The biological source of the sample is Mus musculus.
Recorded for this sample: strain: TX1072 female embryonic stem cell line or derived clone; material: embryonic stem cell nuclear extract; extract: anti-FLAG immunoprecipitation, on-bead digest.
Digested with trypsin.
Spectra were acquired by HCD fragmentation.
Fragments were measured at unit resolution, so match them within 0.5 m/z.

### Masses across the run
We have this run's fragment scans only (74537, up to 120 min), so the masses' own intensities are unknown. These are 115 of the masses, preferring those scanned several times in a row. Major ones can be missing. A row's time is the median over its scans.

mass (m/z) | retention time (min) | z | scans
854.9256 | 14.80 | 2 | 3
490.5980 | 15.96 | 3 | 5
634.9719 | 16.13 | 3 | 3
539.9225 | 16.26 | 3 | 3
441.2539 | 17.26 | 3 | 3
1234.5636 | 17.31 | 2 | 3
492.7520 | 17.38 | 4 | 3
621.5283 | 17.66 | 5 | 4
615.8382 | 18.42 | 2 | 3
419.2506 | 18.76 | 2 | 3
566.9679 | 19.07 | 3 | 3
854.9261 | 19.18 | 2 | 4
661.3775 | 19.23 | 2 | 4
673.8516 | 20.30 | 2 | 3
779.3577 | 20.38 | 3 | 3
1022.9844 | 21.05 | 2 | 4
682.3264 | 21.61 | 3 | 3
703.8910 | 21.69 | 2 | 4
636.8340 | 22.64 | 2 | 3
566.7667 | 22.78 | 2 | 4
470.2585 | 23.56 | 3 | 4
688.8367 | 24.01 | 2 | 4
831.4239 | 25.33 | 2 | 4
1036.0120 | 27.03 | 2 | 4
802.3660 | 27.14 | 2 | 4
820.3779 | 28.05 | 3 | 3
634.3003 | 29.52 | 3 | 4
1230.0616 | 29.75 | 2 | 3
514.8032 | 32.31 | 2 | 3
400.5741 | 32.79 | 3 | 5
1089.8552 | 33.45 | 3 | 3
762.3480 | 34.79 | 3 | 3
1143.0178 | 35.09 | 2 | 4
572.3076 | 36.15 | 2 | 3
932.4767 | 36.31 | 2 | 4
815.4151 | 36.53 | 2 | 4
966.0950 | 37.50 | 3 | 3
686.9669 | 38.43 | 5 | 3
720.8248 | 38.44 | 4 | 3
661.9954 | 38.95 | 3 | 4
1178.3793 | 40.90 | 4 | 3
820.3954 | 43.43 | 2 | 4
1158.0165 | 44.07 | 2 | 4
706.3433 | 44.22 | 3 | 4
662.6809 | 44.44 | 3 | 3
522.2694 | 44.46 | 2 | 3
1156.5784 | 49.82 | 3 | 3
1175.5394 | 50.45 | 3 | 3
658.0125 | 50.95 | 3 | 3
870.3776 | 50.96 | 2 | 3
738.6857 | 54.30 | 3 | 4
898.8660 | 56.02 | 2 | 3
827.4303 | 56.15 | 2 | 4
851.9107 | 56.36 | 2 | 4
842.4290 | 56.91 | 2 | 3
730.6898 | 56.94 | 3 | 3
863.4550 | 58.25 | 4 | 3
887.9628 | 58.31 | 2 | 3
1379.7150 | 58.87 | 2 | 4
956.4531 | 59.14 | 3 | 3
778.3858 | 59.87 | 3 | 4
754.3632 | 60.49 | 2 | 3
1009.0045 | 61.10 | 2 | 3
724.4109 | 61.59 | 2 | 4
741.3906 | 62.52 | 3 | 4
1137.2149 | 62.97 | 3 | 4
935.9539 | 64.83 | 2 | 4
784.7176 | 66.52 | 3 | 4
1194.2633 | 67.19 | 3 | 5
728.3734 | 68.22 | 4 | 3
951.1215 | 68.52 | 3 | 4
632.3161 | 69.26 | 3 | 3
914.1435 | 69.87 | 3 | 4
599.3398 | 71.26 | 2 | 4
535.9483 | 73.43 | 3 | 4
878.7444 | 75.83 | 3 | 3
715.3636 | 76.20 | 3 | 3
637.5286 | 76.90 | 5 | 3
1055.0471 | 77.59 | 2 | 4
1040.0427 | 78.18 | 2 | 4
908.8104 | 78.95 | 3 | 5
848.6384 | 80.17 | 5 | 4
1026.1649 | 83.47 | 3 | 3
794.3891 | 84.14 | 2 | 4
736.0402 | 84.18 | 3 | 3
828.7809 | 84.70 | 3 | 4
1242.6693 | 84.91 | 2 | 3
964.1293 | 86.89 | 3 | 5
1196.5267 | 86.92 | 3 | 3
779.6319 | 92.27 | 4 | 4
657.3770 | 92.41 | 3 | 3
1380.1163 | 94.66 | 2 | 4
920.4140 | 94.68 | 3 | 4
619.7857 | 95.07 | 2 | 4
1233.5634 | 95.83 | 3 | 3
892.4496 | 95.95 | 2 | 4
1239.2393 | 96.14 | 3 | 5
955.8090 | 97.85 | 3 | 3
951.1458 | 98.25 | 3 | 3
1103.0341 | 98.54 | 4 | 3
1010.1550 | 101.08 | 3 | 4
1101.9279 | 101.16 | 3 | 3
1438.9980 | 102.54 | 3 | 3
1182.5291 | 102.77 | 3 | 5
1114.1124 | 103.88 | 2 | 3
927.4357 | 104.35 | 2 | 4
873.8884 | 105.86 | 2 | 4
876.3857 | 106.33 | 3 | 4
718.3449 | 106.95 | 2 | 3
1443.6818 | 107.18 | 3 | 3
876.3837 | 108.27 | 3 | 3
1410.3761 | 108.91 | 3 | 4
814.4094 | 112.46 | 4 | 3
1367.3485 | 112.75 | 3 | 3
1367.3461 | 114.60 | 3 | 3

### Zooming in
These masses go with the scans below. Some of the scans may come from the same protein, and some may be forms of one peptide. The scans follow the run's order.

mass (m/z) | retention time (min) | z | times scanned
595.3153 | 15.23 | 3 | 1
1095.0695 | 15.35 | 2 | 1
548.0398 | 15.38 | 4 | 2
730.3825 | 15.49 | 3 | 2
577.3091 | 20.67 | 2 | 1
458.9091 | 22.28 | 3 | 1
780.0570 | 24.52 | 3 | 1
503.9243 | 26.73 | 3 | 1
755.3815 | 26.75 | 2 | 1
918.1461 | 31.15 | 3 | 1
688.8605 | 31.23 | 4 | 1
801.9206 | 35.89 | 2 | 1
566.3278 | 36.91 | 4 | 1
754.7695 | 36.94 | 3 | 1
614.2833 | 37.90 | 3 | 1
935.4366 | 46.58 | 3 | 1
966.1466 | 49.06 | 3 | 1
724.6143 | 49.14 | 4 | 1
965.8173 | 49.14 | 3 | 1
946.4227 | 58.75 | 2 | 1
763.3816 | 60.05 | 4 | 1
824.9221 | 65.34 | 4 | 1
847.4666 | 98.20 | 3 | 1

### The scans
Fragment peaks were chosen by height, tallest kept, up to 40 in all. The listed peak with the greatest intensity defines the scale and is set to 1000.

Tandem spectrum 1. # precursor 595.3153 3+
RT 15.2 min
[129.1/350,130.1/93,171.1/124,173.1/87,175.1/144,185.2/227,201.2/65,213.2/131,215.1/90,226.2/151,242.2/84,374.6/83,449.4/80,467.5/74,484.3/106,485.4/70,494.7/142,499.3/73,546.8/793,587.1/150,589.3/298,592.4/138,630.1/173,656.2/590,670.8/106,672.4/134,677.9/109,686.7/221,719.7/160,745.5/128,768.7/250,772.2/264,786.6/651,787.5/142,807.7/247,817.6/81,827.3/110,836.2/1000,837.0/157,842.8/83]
Annotated peaks: 175.1 (y1), 484.3 (y4), 672.4 (y6), 449.4 (y8^2+), 772.2 (y14^2+), 807.7 (y15^2+), 836.2 (y16^2+), 171.1 (b2), 242.2 (b3), 589.3 (prec-H2O^3+)
Likeliest peptide: IGASSERDAPQTSPVLR
Confidence: 0.90
Lower-ranked matches: none
Source protein: RIKEN cDNA 2900026A02 gene (2900026A02Rik, A0A1B0GR85)

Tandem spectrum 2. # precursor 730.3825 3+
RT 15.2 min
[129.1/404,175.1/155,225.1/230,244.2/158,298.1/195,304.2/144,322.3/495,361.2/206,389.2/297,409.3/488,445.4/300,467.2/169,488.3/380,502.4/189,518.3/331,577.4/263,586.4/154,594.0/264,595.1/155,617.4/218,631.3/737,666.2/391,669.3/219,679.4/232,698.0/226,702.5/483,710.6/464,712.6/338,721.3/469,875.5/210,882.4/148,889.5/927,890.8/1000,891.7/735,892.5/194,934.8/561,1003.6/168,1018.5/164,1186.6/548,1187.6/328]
Annotated peaks: 175.1 (y3^2+), 679.4 (y7), 889.5 (y9), 445.4 (y9^2+), 1018.5 (y10), 1186.6 (y12), 594.0 (y12^2+), 890.8 (y18^2+), 934.8 (y19^2+), 669.3 (y20^3+), 322.3 (b3), 409.3 (b4), 875.5 (b9), 1003.6 (b10), 502.4 (b10^2+), 586.4 (b12^2+), 129.1 (y1-H2O), 304.2 (b3-H2O), 488.3 (b5-H2O), 577.4 (b12-H2O^2+), 1187.6 (y12 iso1)
Likeliest peptide: ALHSPGPSKQPAEPLGAAMTTK
Confidence: 0.90
Lower-ranked matches: none
Source protein: RIKEN cDNA 2900026A02 gene (2900026A02Rik, A0A1B0GR85)

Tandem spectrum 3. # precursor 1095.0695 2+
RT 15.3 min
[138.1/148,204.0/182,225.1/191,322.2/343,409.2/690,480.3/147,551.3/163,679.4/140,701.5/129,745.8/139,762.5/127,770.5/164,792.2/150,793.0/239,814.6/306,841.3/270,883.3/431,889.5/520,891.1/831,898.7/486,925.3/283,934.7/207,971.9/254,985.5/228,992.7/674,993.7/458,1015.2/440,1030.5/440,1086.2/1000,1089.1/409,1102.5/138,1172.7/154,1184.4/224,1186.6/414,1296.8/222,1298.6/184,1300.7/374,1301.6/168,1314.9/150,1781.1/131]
Same neutral mass as scan 2, at another charge and at about the same time. Shared peaks include scan 2's b3, b4, y7, y9, y12, y18^2+ and y19^2+.
Annotated peaks: 480.3 (y4), 551.3 (y5), 679.4 (y7), 792.2 (y8), 889.5 (y9), 1186.6 (y12), 1781.1 (y18), 891.1 (y18^2+), 934.7 (y19^2+), 322.2 (b3), 409.2 (b4), 1300.7 (b13), 985.5 (b10-H2O), 1086.2 (prec-H2O^2+), 1301.6 (b13 iso1)
Likeliest peptide: ALHSPGPSKQPAEPLGAAMTTK
Confidence: 0.99
Lower-ranked matches: none
Source protein: RIKEN cDNA 2900026A02 gene (2900026A02Rik, A0A1B0GR85)

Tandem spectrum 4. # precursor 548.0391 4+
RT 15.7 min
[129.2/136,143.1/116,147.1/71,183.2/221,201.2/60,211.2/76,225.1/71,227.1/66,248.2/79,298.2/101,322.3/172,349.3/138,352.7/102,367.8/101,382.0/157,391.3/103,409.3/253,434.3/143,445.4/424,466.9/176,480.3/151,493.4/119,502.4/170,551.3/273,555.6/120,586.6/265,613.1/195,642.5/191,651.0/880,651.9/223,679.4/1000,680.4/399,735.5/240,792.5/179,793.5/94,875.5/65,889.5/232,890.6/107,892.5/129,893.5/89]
Same neutral mass as scan 2, in a different charge state. Recurring here: that scan's b3, b4, b9, b10^2+, b12^2+, y7, y9 and y9^2+.
Annotated peaks: 147.1 (y1), 248.2 (y2), 349.3 (y3), 480.3 (y4), 551.3 (y5), 679.4 (y7), 792.5 (y8), 889.5 (y9), 445.4 (y9^2+), 322.3 (b3), 409.3 (b4), 875.5 (b9), 502.4 (b10^2+), 367.8 (b11^3+), 586.6 (b12^2+), 651.0 (b13^2+), 434.3 (b13^3+), 466.9 (b14^3+), 129.2 (y1-H2O), 391.3 (b4-H2O or b12^3+), 680.4 (y7 iso1), 793.5 (y8 iso1), 890.6 (y9 iso1)
Likeliest peptide: ALHSPGPSKQPAEPLGAAMTTK
Confidence: 0.99
Lower-ranked matches: none
Source protein: RIKEN cDNA 2900026A02 gene (2900026A02Rik, A0A1B0GR85)

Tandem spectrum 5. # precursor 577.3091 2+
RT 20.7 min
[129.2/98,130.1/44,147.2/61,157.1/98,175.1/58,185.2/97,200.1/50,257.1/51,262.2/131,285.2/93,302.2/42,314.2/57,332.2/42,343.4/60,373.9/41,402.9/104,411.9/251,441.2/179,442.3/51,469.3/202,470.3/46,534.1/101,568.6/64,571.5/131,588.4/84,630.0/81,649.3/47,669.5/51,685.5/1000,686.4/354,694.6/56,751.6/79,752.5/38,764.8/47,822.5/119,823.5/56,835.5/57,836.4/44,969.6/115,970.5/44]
Annotated peaks: 175.1 (y1), 262.2 (y2), 588.4 (y6), 685.5 (y7), 343.4 (y7^2+), 822.5 (y8), 411.9 (y8^2+), 969.6 (y9), 534.1 (y10^2+), 185.2 (b2), 332.2 (b3), 469.3 (b4), 835.5 (b8), 302.2 (y3-NH3), 257.1 (y5-H2O^2+), 402.9 (y8-H2O^2+), 314.2 (b3-H2O), 441.2 (a4), 157.1 (a2 or y1-H2O), 470.3 (b4 iso1), 686.4 (y7 iso1), 823.5 (y8 iso1), 970.5 (y9 iso1)
Likeliest peptide: SPFHPGVLGSR
Confidence: 0.99
Lower-ranked matches: none
Source protein: RIKEN cDNA 2900026A02 gene (2900026A02Rik, A0A1B0GR85)

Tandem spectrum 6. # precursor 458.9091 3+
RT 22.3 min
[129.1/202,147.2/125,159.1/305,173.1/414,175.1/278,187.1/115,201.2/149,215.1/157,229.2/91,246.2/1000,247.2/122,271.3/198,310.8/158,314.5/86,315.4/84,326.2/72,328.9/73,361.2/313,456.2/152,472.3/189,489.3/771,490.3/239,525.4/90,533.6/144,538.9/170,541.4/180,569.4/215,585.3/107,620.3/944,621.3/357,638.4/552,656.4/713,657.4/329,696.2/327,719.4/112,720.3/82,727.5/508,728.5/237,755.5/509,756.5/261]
Annotated peaks: 175.1 (y1), 246.2 (y2), 361.2 (y3), 489.3 (y4), 620.3 (y5), 310.8 (y5^2+), 719.4 (y6), 456.2 (b4), 569.4 (b5), 656.4 (b6), 328.9 (b6^2+), 755.5 (b7), 472.3 (y4-NH3), 638.4 (b6-H2O), 541.4 (a5), 490.3 (y4 iso1), 621.3 (y5 iso1), 657.4 (b6 iso1), 756.5 (b7 iso1)
Likeliest peptide: IREGLSVMQDAR
Confidence: 0.99
Lower-ranked matches: none
Source protein: RIKEN cDNA 2900026A02 gene (2900026A02Rik, A0A1B0GR85)

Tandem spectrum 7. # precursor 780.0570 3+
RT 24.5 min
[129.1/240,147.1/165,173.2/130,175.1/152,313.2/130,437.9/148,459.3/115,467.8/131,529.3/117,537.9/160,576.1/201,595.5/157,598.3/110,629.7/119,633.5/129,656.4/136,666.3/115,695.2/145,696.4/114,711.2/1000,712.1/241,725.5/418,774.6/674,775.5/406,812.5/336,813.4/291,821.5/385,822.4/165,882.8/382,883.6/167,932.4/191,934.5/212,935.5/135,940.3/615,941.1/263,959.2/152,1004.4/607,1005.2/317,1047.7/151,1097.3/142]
Annotated peaks: 175.1 (y1), 529.3 (y5), 725.5 (y7), 812.5 (y8), 598.3 (y11^2+), 711.2 (y13^2+), 882.8 (y16^2+), 1004.4 (y18^2+), 313.2 (b3-H2O), 459.3 (b4 or b8^2+), 940.3 (y17^2+ or b17^2+)
Likeliest peptide: DSQQDSQQPQRQVSPVASVPR with an M+1 precursor
Confidence: 0.85
Lower-ranked matches: DSQQDSQQPQ[Deamidated]RQVSPVASVPR, 0.05
Source protein: RIKEN cDNA 2900026A02 gene (2900026A02Rik, A0A1B0GR85)

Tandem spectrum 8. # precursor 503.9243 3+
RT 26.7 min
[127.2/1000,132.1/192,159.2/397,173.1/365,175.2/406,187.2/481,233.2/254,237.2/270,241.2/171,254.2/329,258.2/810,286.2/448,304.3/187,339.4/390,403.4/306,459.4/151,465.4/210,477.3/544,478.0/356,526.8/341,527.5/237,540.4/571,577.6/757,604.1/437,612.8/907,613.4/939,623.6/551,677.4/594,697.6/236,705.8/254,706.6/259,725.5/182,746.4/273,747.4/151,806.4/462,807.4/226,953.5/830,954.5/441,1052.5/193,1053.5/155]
Annotated peaks: 175.2 (y1), 304.3 (y2), 403.4 (y3), 540.4 (y4), 677.4 (y5), 339.4 (y5^2+), 806.4 (y6), 953.5 (y7), 477.3 (y7^2+), 1052.5 (y8), 526.8 (y8^2+), 577.6 (y9^2+), 612.8 (y10^2+), 705.8 (y11^2+), 286.2 (b2), 604.1 (b10^2+), 258.2 (a2), 159.2 (immonium W), 807.4 (y6 iso1), 954.5 (y7 iso1), 1053.5 (y8 iso1)
Likeliest peptide: VWATVFEHHVER
Confidence: 0.99
Lower-ranked matches: none
Source protein: RIKEN cDNA 2900026A02 gene (2900026A02Rik, A0A1B0GR85)

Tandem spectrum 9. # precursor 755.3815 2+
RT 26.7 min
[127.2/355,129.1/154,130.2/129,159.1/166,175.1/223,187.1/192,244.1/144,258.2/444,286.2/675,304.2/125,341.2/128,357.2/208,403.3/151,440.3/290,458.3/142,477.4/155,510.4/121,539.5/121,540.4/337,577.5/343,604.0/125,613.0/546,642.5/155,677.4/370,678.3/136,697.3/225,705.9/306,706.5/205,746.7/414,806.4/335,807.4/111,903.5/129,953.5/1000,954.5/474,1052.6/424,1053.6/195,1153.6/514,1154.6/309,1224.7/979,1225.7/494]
Same neutral mass as scan 8, at another charge and at about the same time. Recurring here: that scan's y5, y6, y7, y7^2+, y8, y9^2+, y10^2+ and y11^2+.
Annotated peaks: 175.1 (y1), 304.2 (y2), 403.3 (y3), 540.4 (y4), 677.4 (y5), 806.4 (y6), 953.5 (y7), 477.4 (y7^2+), 1052.6 (y8), 1153.6 (y9), 577.5 (y9^2+), 1224.7 (y10), 613.0 (y10^2+), 705.9 (y11^2+), 286.2 (b2), 357.2 (b3), 458.3 (b4), 440.3 (b4-H2O), 539.5 (b5-H2O), 258.2 (a2), 604.0 (b10^2+ or y10-H2O^2+), 746.7 (prec-H2O^2+), 159.1 (immonium W), 678.3 (y5 iso1), 807.4 (y6 iso1), 954.5 (y7 iso1), 1053.6 (y8 iso1), 1154.6 (y9 iso1), 1225.7 (y10 iso1)
Likeliest peptide: VWATVFEHHVER
Confidence: 0.99
Lower-ranked matches: none
Source protein: RIKEN cDNA 2900026A02 gene (2900026A02Rik, A0A1B0GR85)

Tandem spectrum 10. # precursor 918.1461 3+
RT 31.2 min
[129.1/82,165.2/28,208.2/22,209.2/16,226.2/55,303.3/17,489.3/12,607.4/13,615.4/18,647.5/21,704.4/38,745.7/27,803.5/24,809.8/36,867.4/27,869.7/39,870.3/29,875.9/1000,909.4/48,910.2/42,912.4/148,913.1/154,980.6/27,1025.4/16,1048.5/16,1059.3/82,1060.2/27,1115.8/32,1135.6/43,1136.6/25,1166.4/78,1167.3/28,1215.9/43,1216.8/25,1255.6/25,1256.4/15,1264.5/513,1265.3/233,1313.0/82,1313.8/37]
Annotated peaks: 303.3 (y3), 489.3 (y5), 704.4 (y7), 803.5 (y8), 1048.5 (y11), 1135.6 (y12), 1059.3 (y21^2+), 1115.8 (y22^2+), 1166.4 (y23^2+), 1215.9 (y24^2+), 1264.5 (y25^2+), 1313.0 (y26^2+), 875.9 (y26^3+), 226.2 (b2), 809.8 (b15^2+), 208.2 (b2-H2O), 912.4 (prec-H2O^3+), 1136.6 (y12 iso1)
Likeliest peptide: KPPVTLPRPTSLSQDSGSTVSQGEAGR
Confidence: 0.90
Lower-ranked matches: none
Source protein: RIKEN cDNA 2900026A02 gene (2900026A02Rik, A0A1B0GR85)

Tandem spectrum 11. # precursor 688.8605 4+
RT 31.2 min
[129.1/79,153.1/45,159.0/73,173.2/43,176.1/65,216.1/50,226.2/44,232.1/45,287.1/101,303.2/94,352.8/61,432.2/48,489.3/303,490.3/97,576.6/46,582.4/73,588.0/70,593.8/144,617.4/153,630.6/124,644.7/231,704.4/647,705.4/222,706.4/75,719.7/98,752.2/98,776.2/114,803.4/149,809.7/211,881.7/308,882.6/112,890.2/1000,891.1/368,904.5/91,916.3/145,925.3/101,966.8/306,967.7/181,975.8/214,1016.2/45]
The same neutral mass as scan 10, at another charge and at about the same time. Shared peaks include that scan's b2, b15^2+, y3, y5, y7 and y8.
Annotated peaks: 232.1 (y2), 303.2 (y3), 432.2 (y4), 489.3 (y5), 617.4 (y6), 704.4 (y7), 352.8 (y7^2+), 803.4 (y8), 904.5 (y9), 226.2 (b2), 752.2 (b14^2+), 809.7 (b15^2+), 881.7 (b17^2+), 925.3 (b18^2+), 975.8 (b19^2+), 916.3 (b18-H2O^2+), 966.8 (b19-H2O^2+), 1016.2 (b20-H2O^2+), 490.3 (y5 iso1), 705.4 (y7 iso1)
Likeliest peptide: KPPVTLPRPTSLSQDSGSTVSQGEAGR
Confidence: 0.99
Lower-ranked matches: none
Source protein: RIKEN cDNA 2900026A02 gene (2900026A02Rik, A0A1B0GR85)

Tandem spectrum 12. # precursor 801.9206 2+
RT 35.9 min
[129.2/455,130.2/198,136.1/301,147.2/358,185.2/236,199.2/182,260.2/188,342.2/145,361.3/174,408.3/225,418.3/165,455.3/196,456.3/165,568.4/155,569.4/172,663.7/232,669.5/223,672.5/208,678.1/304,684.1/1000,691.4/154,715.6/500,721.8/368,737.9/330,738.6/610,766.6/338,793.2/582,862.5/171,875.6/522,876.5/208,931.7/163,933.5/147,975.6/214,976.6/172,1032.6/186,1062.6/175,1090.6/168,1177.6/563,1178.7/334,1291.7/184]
Annotated peaks: 147.2 (y1), 260.2 (y2), 361.3 (y3), 862.5 (y7), 975.6 (y8), 1090.6 (y9), 1177.6 (y10), 737.9 (y13^2+), 766.6 (y14^2+), 672.5 (b13^2+), 408.3 (b5-H2O), 129.2 (b2 or y1-H2O), 793.2 (prec-H2O^2+), 1178.7 (y10 iso1)
Likeliest peptide: AGPSLSDISREETLK
Confidence: 0.99
Lower-ranked matches: none
Source protein: RIKEN cDNA 2900026A02 gene (2900026A02Rik, A0A1B0GR85)

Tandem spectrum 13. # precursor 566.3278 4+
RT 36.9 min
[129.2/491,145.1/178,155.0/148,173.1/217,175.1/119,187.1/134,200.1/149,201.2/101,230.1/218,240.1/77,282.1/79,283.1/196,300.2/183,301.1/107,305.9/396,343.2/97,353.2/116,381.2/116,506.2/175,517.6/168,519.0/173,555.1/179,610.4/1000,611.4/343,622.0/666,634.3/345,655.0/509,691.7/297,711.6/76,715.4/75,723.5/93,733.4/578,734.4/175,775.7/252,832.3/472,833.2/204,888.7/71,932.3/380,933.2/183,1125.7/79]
Annotated peaks: 175.1 (y1), 343.2 (y3), 610.4 (y6), 305.9 (y6^2+), 775.7 (y15^2+), 517.6 (y15^3+), 832.3 (y16^2+), 555.1 (y16^3+), 888.7 (y17^2+), 932.3 (y18^2+), 622.0 (y18^3+), 655.0 (y19^3+), 173.1 (b2), 155.0 (b2-H2O), 283.1 (b3-H2O), 145.1 (a2), 611.4 (y6 iso1)
Likeliest peptide: ATQVSLLSARPEVATKPAVPAR
Confidence: 0.90
Lower-ranked matches: none
Source protein: RIKEN cDNA 2900026A02 gene (2900026A02Rik, A0A1B0GR85)

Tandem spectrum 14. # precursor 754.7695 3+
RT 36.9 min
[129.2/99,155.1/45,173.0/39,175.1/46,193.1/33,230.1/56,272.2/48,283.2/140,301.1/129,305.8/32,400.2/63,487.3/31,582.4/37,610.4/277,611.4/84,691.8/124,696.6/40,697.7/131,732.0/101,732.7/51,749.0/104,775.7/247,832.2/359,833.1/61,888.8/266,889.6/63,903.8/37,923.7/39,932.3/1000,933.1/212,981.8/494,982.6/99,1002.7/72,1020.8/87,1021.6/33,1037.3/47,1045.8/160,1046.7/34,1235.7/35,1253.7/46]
Same neutral mass as scan 13, at another charge and at about the same time. Recurring here: scan 13's b2, y1, y6, y6^2+, y15^2+, y16^2+, y17^2+ and y18^2+.
Annotated peaks: 175.1 (y1), 610.4 (y6), 305.8 (y6^2+), 1235.7 (y12), 732.0 (y14^2+), 775.7 (y15^2+), 832.2 (y16^2+), 888.8 (y17^2+), 932.3 (y18^2+), 981.8 (y19^2+), 1045.8 (y20^2+), 697.7 (y20^3+), 173.0 (b2), 301.1 (b3), 400.2 (b4), 487.3 (b5), 1253.7 (b12), 155.1 (b2-H2O), 283.2 (b3-H2O), 582.4 (b6-H2O), 691.8 (y20-H2O^3+ or y20-NH3^3+), 749.0 (prec-H2O^3+), 611.4 (y6 iso1)
Likeliest peptide: ATQVSLLSARPEVATKPAVPAR
Confidence: 0.98
Lower-ranked matches: none
Source protein: RIKEN cDNA 2900026A02 gene (2900026A02Rik, A0A1B0GR85)

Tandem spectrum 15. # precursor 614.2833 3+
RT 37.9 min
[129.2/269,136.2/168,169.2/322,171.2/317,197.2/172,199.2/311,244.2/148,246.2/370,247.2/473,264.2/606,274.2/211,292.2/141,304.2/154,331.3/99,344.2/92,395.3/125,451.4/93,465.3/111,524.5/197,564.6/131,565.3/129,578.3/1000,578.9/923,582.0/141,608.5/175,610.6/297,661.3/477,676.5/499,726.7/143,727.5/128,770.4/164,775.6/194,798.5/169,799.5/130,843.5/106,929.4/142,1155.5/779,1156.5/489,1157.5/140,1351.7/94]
Annotated peaks: 304.2 (y2), 661.3 (y5), 331.3 (y5^2+), 798.5 (y6), 929.4 (y7), 465.3 (y7^2+), 1155.5 (y9), 578.3 (y9^2+), 1351.7 (y11), 676.5 (y11^2+), 451.4 (y11^3+), 726.7 (y12^2+), 775.6 (y13^2+), 292.2 (b2), 274.2 (b2-H2O), 582.0 (b10-H2O^2+), 264.2 (a2), 608.5 (prec-H2O^3+), 136.2 (immonium Y), 1156.5 (y9 iso1)
Likeliest peptide: QYPTPVPEMHPMEER
Confidence: 0.99
Lower-ranked matches: none
Source protein: RIKEN cDNA 2900026A02 gene (2900026A02Rik, A0A1B0GR85)

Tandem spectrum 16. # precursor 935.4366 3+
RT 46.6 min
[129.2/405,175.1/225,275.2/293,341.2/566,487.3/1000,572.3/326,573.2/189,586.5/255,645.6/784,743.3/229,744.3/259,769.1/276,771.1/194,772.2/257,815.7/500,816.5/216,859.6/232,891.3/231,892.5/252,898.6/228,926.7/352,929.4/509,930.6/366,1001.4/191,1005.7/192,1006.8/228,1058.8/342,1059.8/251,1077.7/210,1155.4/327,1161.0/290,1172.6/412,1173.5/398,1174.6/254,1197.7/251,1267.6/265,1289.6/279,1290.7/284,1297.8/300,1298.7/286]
Annotated peaks: 175.1 (y1), 487.3 (y4), 744.3 (y6), 891.3 (y7), 1077.7 (y9), 1289.6 (y11), 645.6 (y11^2+), 815.7 (y14^2+), 1172.6 (b12), 898.6 (b18^2+), 892.5 (y16-H2O^2+), 1155.4 (b12-NH3), 1290.7 (y11 iso1)
Likeliest peptide: GDAEGPARMDATPQDPDADFQELAKR with an M+3 precursor
Confidence: 0.90
Lower-ranked matches: none
Source protein: RIKEN cDNA 2900026A02 gene (2900026A02Rik, A0A1B0GR85)

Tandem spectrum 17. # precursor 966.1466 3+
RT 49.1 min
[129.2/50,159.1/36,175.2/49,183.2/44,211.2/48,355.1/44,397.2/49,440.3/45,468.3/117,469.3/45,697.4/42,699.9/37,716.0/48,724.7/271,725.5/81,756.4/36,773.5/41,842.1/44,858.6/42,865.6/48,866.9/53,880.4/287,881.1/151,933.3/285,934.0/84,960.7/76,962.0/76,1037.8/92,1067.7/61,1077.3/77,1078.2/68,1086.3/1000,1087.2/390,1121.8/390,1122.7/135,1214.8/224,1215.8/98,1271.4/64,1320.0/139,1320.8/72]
Annotated peaks: 175.2 (y1), 842.1 (y17^2+), 1037.8 (y21^2+), 1086.3 (y22^2+), 1121.8 (y23^2+), 1320.0 (y26^2+), 355.1 (b4), 468.3 (b5), 1214.8 (b12), 858.6 (b17^2+), 1067.7 (y11-NH3), 440.3 (a5), 697.4 (a7), 724.7 (y7-H2O or y22^3+), 159.1 (immonium W), 469.3 (b5 iso1), 1215.8 (b12 iso1)
Likeliest peptide: SGLPLWAPPHSAPGEN[Deamidated]CPSPSAVPAGSRR
Confidence: 0.45
Lower-ranked matches: SGLPLWAPPHSAPGENCPSPSAVPAGSRR with an M+1 precursor, 0.10
Source protein: RIKEN cDNA 2900026A02 gene (2900026A02Rik, A0A1B0GR85), if the peptide is right

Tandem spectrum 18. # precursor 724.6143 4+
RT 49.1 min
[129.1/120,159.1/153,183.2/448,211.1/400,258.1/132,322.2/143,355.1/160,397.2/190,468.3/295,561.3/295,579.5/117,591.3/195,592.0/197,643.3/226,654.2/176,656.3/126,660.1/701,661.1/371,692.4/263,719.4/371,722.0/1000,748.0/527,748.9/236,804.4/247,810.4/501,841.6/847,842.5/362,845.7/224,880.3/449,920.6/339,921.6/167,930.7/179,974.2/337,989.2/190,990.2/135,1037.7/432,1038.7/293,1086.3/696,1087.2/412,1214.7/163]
Annotated peaks: 643.3 (y6), 322.2 (y6^2+), 591.3 (y12^2+), 841.6 (y17^2+), 561.3 (y17^3+), 920.6 (y19^2+), 989.2 (y20^2+), 660.1 (y20^3+), 1037.7 (y21^2+), 692.4 (y21^3+), 1086.3 (y22^2+), 748.0 (y23^3+), 810.4 (y24^3+), 880.3 (y26^3+), 258.1 (b3), 355.1 (b4), 468.3 (b5), 656.3 (b13^2+), 804.4 (b8-H2O or y24-H2O^3+), 1214.7 (y24^2+ or b12), 159.1 (immonium W)
Likeliest peptide: SGLPLWAPPHSAPGENCPSPSAVPAGSRR
Confidence: 0.99
Lower-ranked matches: none
Source protein: RIKEN cDNA 2900026A02 gene (2900026A02Rik, A0A1B0GR85)

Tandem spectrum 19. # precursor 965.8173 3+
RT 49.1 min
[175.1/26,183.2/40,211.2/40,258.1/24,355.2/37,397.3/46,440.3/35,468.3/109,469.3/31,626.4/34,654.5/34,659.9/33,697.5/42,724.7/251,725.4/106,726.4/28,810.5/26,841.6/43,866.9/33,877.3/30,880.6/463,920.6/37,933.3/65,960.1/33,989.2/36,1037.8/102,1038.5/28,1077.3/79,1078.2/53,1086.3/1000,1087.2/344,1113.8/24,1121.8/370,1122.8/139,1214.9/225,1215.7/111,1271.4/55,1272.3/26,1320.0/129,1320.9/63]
Same neutral mass as scan 18, at another charge and at about the same time. Shared peaks include that scan's b5, y17^2+, y19^2+, y20^2+, y20^3+, y21^2+, y22^2+ and y26^3+.
Annotated peaks: 175.1 (y1), 841.6 (y17^2+), 877.3 (y18^2+), 920.6 (y19^2+), 989.2 (y20^2+), 659.9 (y20^3+), 1037.8 (y21^2+), 1086.3 (y22^2+), 724.7 (y22^3+), 1121.8 (y23^2+), 1214.9 (y24^2+), 1271.4 (y25^2+), 1320.0 (y26^2+), 880.6 (y26^3+), 258.1 (b3), 355.2 (b4), 468.3 (b5), 654.5 (b6), 440.3 (a5), 697.5 (a7), 960.1 (prec-H2O^3+), 469.3 (b5 iso1)
Likeliest peptide: SGLPLWAPPHSAPGENCPSPSAVPAGSRR
Confidence: 0.90
Lower-ranked matches: none
Source protein: RIKEN cDNA 2900026A02 gene (2900026A02Rik, A0A1B0GR85)

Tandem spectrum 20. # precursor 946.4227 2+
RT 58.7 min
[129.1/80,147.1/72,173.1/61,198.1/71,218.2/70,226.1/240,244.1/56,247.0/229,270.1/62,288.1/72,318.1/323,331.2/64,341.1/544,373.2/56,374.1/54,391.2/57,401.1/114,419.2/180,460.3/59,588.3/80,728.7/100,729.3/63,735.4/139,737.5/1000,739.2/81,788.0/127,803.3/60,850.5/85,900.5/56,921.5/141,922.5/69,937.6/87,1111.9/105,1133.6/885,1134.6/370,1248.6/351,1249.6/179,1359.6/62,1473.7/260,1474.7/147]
Annotated peaks: 147.1 (y1), 218.2 (y2), 331.2 (y3), 460.3 (y4), 588.3 (y5), 735.4 (y6), 850.5 (y7), 921.5 (y8), 1133.6 (y10), 1248.6 (y11), 1473.7 (y13), 737.5 (y13^2+), 788.0 (y14^2+), 247.0 (b2), 318.1 (b3), 419.2 (b4), 129.1 (y1-H2O), 1359.6 (y12-NH3), 401.1 (b4-H2O), 391.2 (a4), 937.6 (prec-H2O^2+), 922.5 (y8 iso1), 1134.6 (y10 iso1), 1249.6 (y11 iso1), 1474.7 (y13 iso1)
Likeliest peptide: MDATPQDPDADFQELAK
Confidence: 0.99
Lower-ranked matches: none
Source protein: RIKEN cDNA 2900026A02 gene (2900026A02Rik, A0A1B0GR85)

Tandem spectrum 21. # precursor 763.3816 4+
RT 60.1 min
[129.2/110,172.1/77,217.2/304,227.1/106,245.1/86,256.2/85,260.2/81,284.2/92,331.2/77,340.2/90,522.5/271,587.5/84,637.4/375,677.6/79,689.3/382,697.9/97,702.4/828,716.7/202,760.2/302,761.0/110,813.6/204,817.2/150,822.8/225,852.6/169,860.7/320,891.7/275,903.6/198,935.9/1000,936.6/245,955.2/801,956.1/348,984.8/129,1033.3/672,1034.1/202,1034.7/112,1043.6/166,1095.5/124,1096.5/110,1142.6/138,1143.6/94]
Annotated peaks: 260.2 (y2), 813.6 (y15^2+), 955.2 (y17^2+), 1033.3 (y19^2+), 689.3 (y19^3+), 936.6 (y27^3+), 587.5 (b6), 1043.6 (b11), 522.5 (b11^2+), 1142.6 (b12), 227.1 (b2-NH3), 129.2 (a1 or y1-H2O), 637.4 (y17^3+ or y11^2+), 1143.6 (b12 iso1)
Likeliest peptide: RSTGQGVEGNGVPWGTPPRDSGWSPLDIK
Confidence: 0.90
Lower-ranked matches: none
Source protein: RIKEN cDNA 2900026A02 gene (2900026A02Rik, A0A1B0GR85)

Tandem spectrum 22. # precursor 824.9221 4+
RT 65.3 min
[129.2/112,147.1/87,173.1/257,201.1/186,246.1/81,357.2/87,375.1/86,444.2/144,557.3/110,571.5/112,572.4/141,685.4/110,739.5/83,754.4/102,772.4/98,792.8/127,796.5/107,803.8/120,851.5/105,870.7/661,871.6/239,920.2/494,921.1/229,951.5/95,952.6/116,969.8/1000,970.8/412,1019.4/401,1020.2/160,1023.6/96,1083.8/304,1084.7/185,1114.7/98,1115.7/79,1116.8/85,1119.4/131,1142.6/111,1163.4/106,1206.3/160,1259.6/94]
Annotated peaks: 147.1 (y1), 246.1 (y2), 572.4 (y5), 1142.6 (y10), 870.7 (y15^2+), 920.2 (y16^2+), 969.8 (y17^2+), 1019.4 (y18^2+), 1083.8 (y19^2+), 1119.4 (y20^2+), 1206.3 (y22^2+), 201.1 (b2), 444.2 (b4), 557.3 (b5), 685.4 (b6), 772.4 (b7), 1259.6 (b12), 129.2 (y1-H2O), 754.4 (b7-H2O), 173.1 (a2 or y3^2+)
Likeliest peptide: TVNELQSLSSAEVVVPRDQTPDENDQVVVK with an M+1 precursor
Confidence: 0.85
Lower-ranked matches: none
Source protein: Insulin-like growth factor 2 mRNA-binding protein 3 (Igf2bp3, Q9CPN8)

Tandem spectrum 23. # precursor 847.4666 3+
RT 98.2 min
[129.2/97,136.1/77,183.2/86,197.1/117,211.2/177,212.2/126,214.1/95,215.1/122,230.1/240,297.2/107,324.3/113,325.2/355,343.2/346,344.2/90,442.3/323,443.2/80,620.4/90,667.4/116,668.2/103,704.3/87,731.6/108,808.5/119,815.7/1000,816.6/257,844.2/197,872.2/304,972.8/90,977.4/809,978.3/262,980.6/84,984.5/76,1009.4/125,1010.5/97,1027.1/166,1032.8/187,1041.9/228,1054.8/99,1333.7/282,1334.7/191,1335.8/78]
Annotated peaks: 872.2 (y14^2+), 230.1 (b2), 343.2 (b3), 442.3 (b4), 667.4 (y11-H2O^2+), 984.5 (y16-H2O^2+), 325.2 (b3-H2O), 808.5 (y13^2+ or b14^2+), 136.1 (immonium Y), 443.2 (b4 iso1)
Likeliest peptide: KTLVIIEKTYSLLLDVEDYER
Confidence: 0.70
Lower-ranked matches: none

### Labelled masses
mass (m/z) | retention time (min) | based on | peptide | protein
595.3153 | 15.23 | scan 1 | IGASSERDAPQTSPVLR | RIKEN cDNA 2900026A02 gene (A0A1B0GR85)
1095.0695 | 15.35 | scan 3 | ALHSPGPSKQPAEPLGAAMTTK | RIKEN cDNA 2900026A02 gene (A0A1B0GR85)
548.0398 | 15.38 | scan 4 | ALHSPGPSKQPAEPLGAAMTTK | RIKEN cDNA 2900026A02 gene (A0A1B0GR85)
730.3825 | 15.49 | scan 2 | ALHSPGPSKQPAEPLGAAMTTK | RIKEN cDNA 2900026A02 gene (A0A1B0GR85)
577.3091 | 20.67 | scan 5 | SPFHPGVLGSR | RIKEN cDNA 2900026A02 gene (A0A1B0GR85)
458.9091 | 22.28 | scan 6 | IREGLSVMQDAR | RIKEN cDNA 2900026A02 gene (A0A1B0GR85)
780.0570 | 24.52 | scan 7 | DSQQDSQQPQRQVSPVASVPR with an M+1 precursor | RIKEN cDNA 2900026A02 gene (A0A1B0GR85)
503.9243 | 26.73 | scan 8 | VWATVFEHHVER | RIKEN cDNA 2900026A02 gene (A0A1B0GR85)
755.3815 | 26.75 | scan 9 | VWATVFEHHVER | RIKEN cDNA 2900026A02 gene (A0A1B0GR85)
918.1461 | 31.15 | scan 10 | KPPVTLPRPTSLSQDSGSTVSQGEAGR | RIKEN cDNA 2900026A02 gene (A0A1B0GR85)
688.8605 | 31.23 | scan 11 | KPPVTLPRPTSLSQDSGSTVSQGEAGR | RIKEN cDNA 2900026A02 gene (A0A1B0GR85)
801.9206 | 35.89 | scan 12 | AGPSLSDISREETLK | RIKEN cDNA 2900026A02 gene (A0A1B0GR85)
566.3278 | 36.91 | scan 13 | ATQVSLLSARPEVATKPAVPAR | RIKEN cDNA 2900026A02 gene (A0A1B0GR85)
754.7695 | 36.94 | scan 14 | ATQVSLLSARPEVATKPAVPAR | RIKEN cDNA 2900026A02 gene (A0A1B0GR85)
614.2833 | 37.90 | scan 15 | QYPTPVPEMHPMEER | RIKEN cDNA 2900026A02 gene (A0A1B0GR85)
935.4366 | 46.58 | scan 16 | GDAEGPARMDATPQDPDADFQELAKR with an M+3 precursor | RIKEN cDNA 2900026A02 gene (A0A1B0GR85)
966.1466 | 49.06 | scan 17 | SGLPLWAPPHSAPGEN[Deamidated]CPSPSAVPAGSRR (only a guess) | RIKEN cDNA 2900026A02 gene (A0A1B0GR85), if the peptide is right
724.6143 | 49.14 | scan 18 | SGLPLWAPPHSAPGENCPSPSAVPAGSRR | RIKEN cDNA 2900026A02 gene (A0A1B0GR85)
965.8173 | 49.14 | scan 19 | SGLPLWAPPHSAPGENCPSPSAVPAGSRR | RIKEN cDNA 2900026A02 gene (A0A1B0GR85)
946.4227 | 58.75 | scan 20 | MDATPQDPDADFQELAK | RIKEN cDNA 2900026A02 gene (A0A1B0GR85)
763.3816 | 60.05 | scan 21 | RSTGQGVEGNGVPWGTPPRDSGWSPLDIK | RIKEN cDNA 2900026A02 gene (A0A1B0GR85)
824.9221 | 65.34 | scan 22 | TVNELQSLSSAEVVVPRDQTPDENDQVVVK with an M+1 precursor | Igf2bp3
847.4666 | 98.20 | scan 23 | KTLVIIEKTYSLLLDVEDYER (uncertain) | -

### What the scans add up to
- Scans 1, 2, 3, 4, 5, 6, 7, 8, 9, 10, 11, 12, 13, 14, 15, 16, 18, 19, 20 and 21: 14 peptides of RIKEN cDNA 2900026A02 gene (2900026A02Rik, A0A1B0GR85). These scans cover residues 15-29, 170-218, 326-351, 610-621, 693-707, 1120-1136, 1239-1289, 1343-1371, 1383-1394, 1441-1461 and 1721-1731 of its 1767 residues. Scan 17 may belong here too.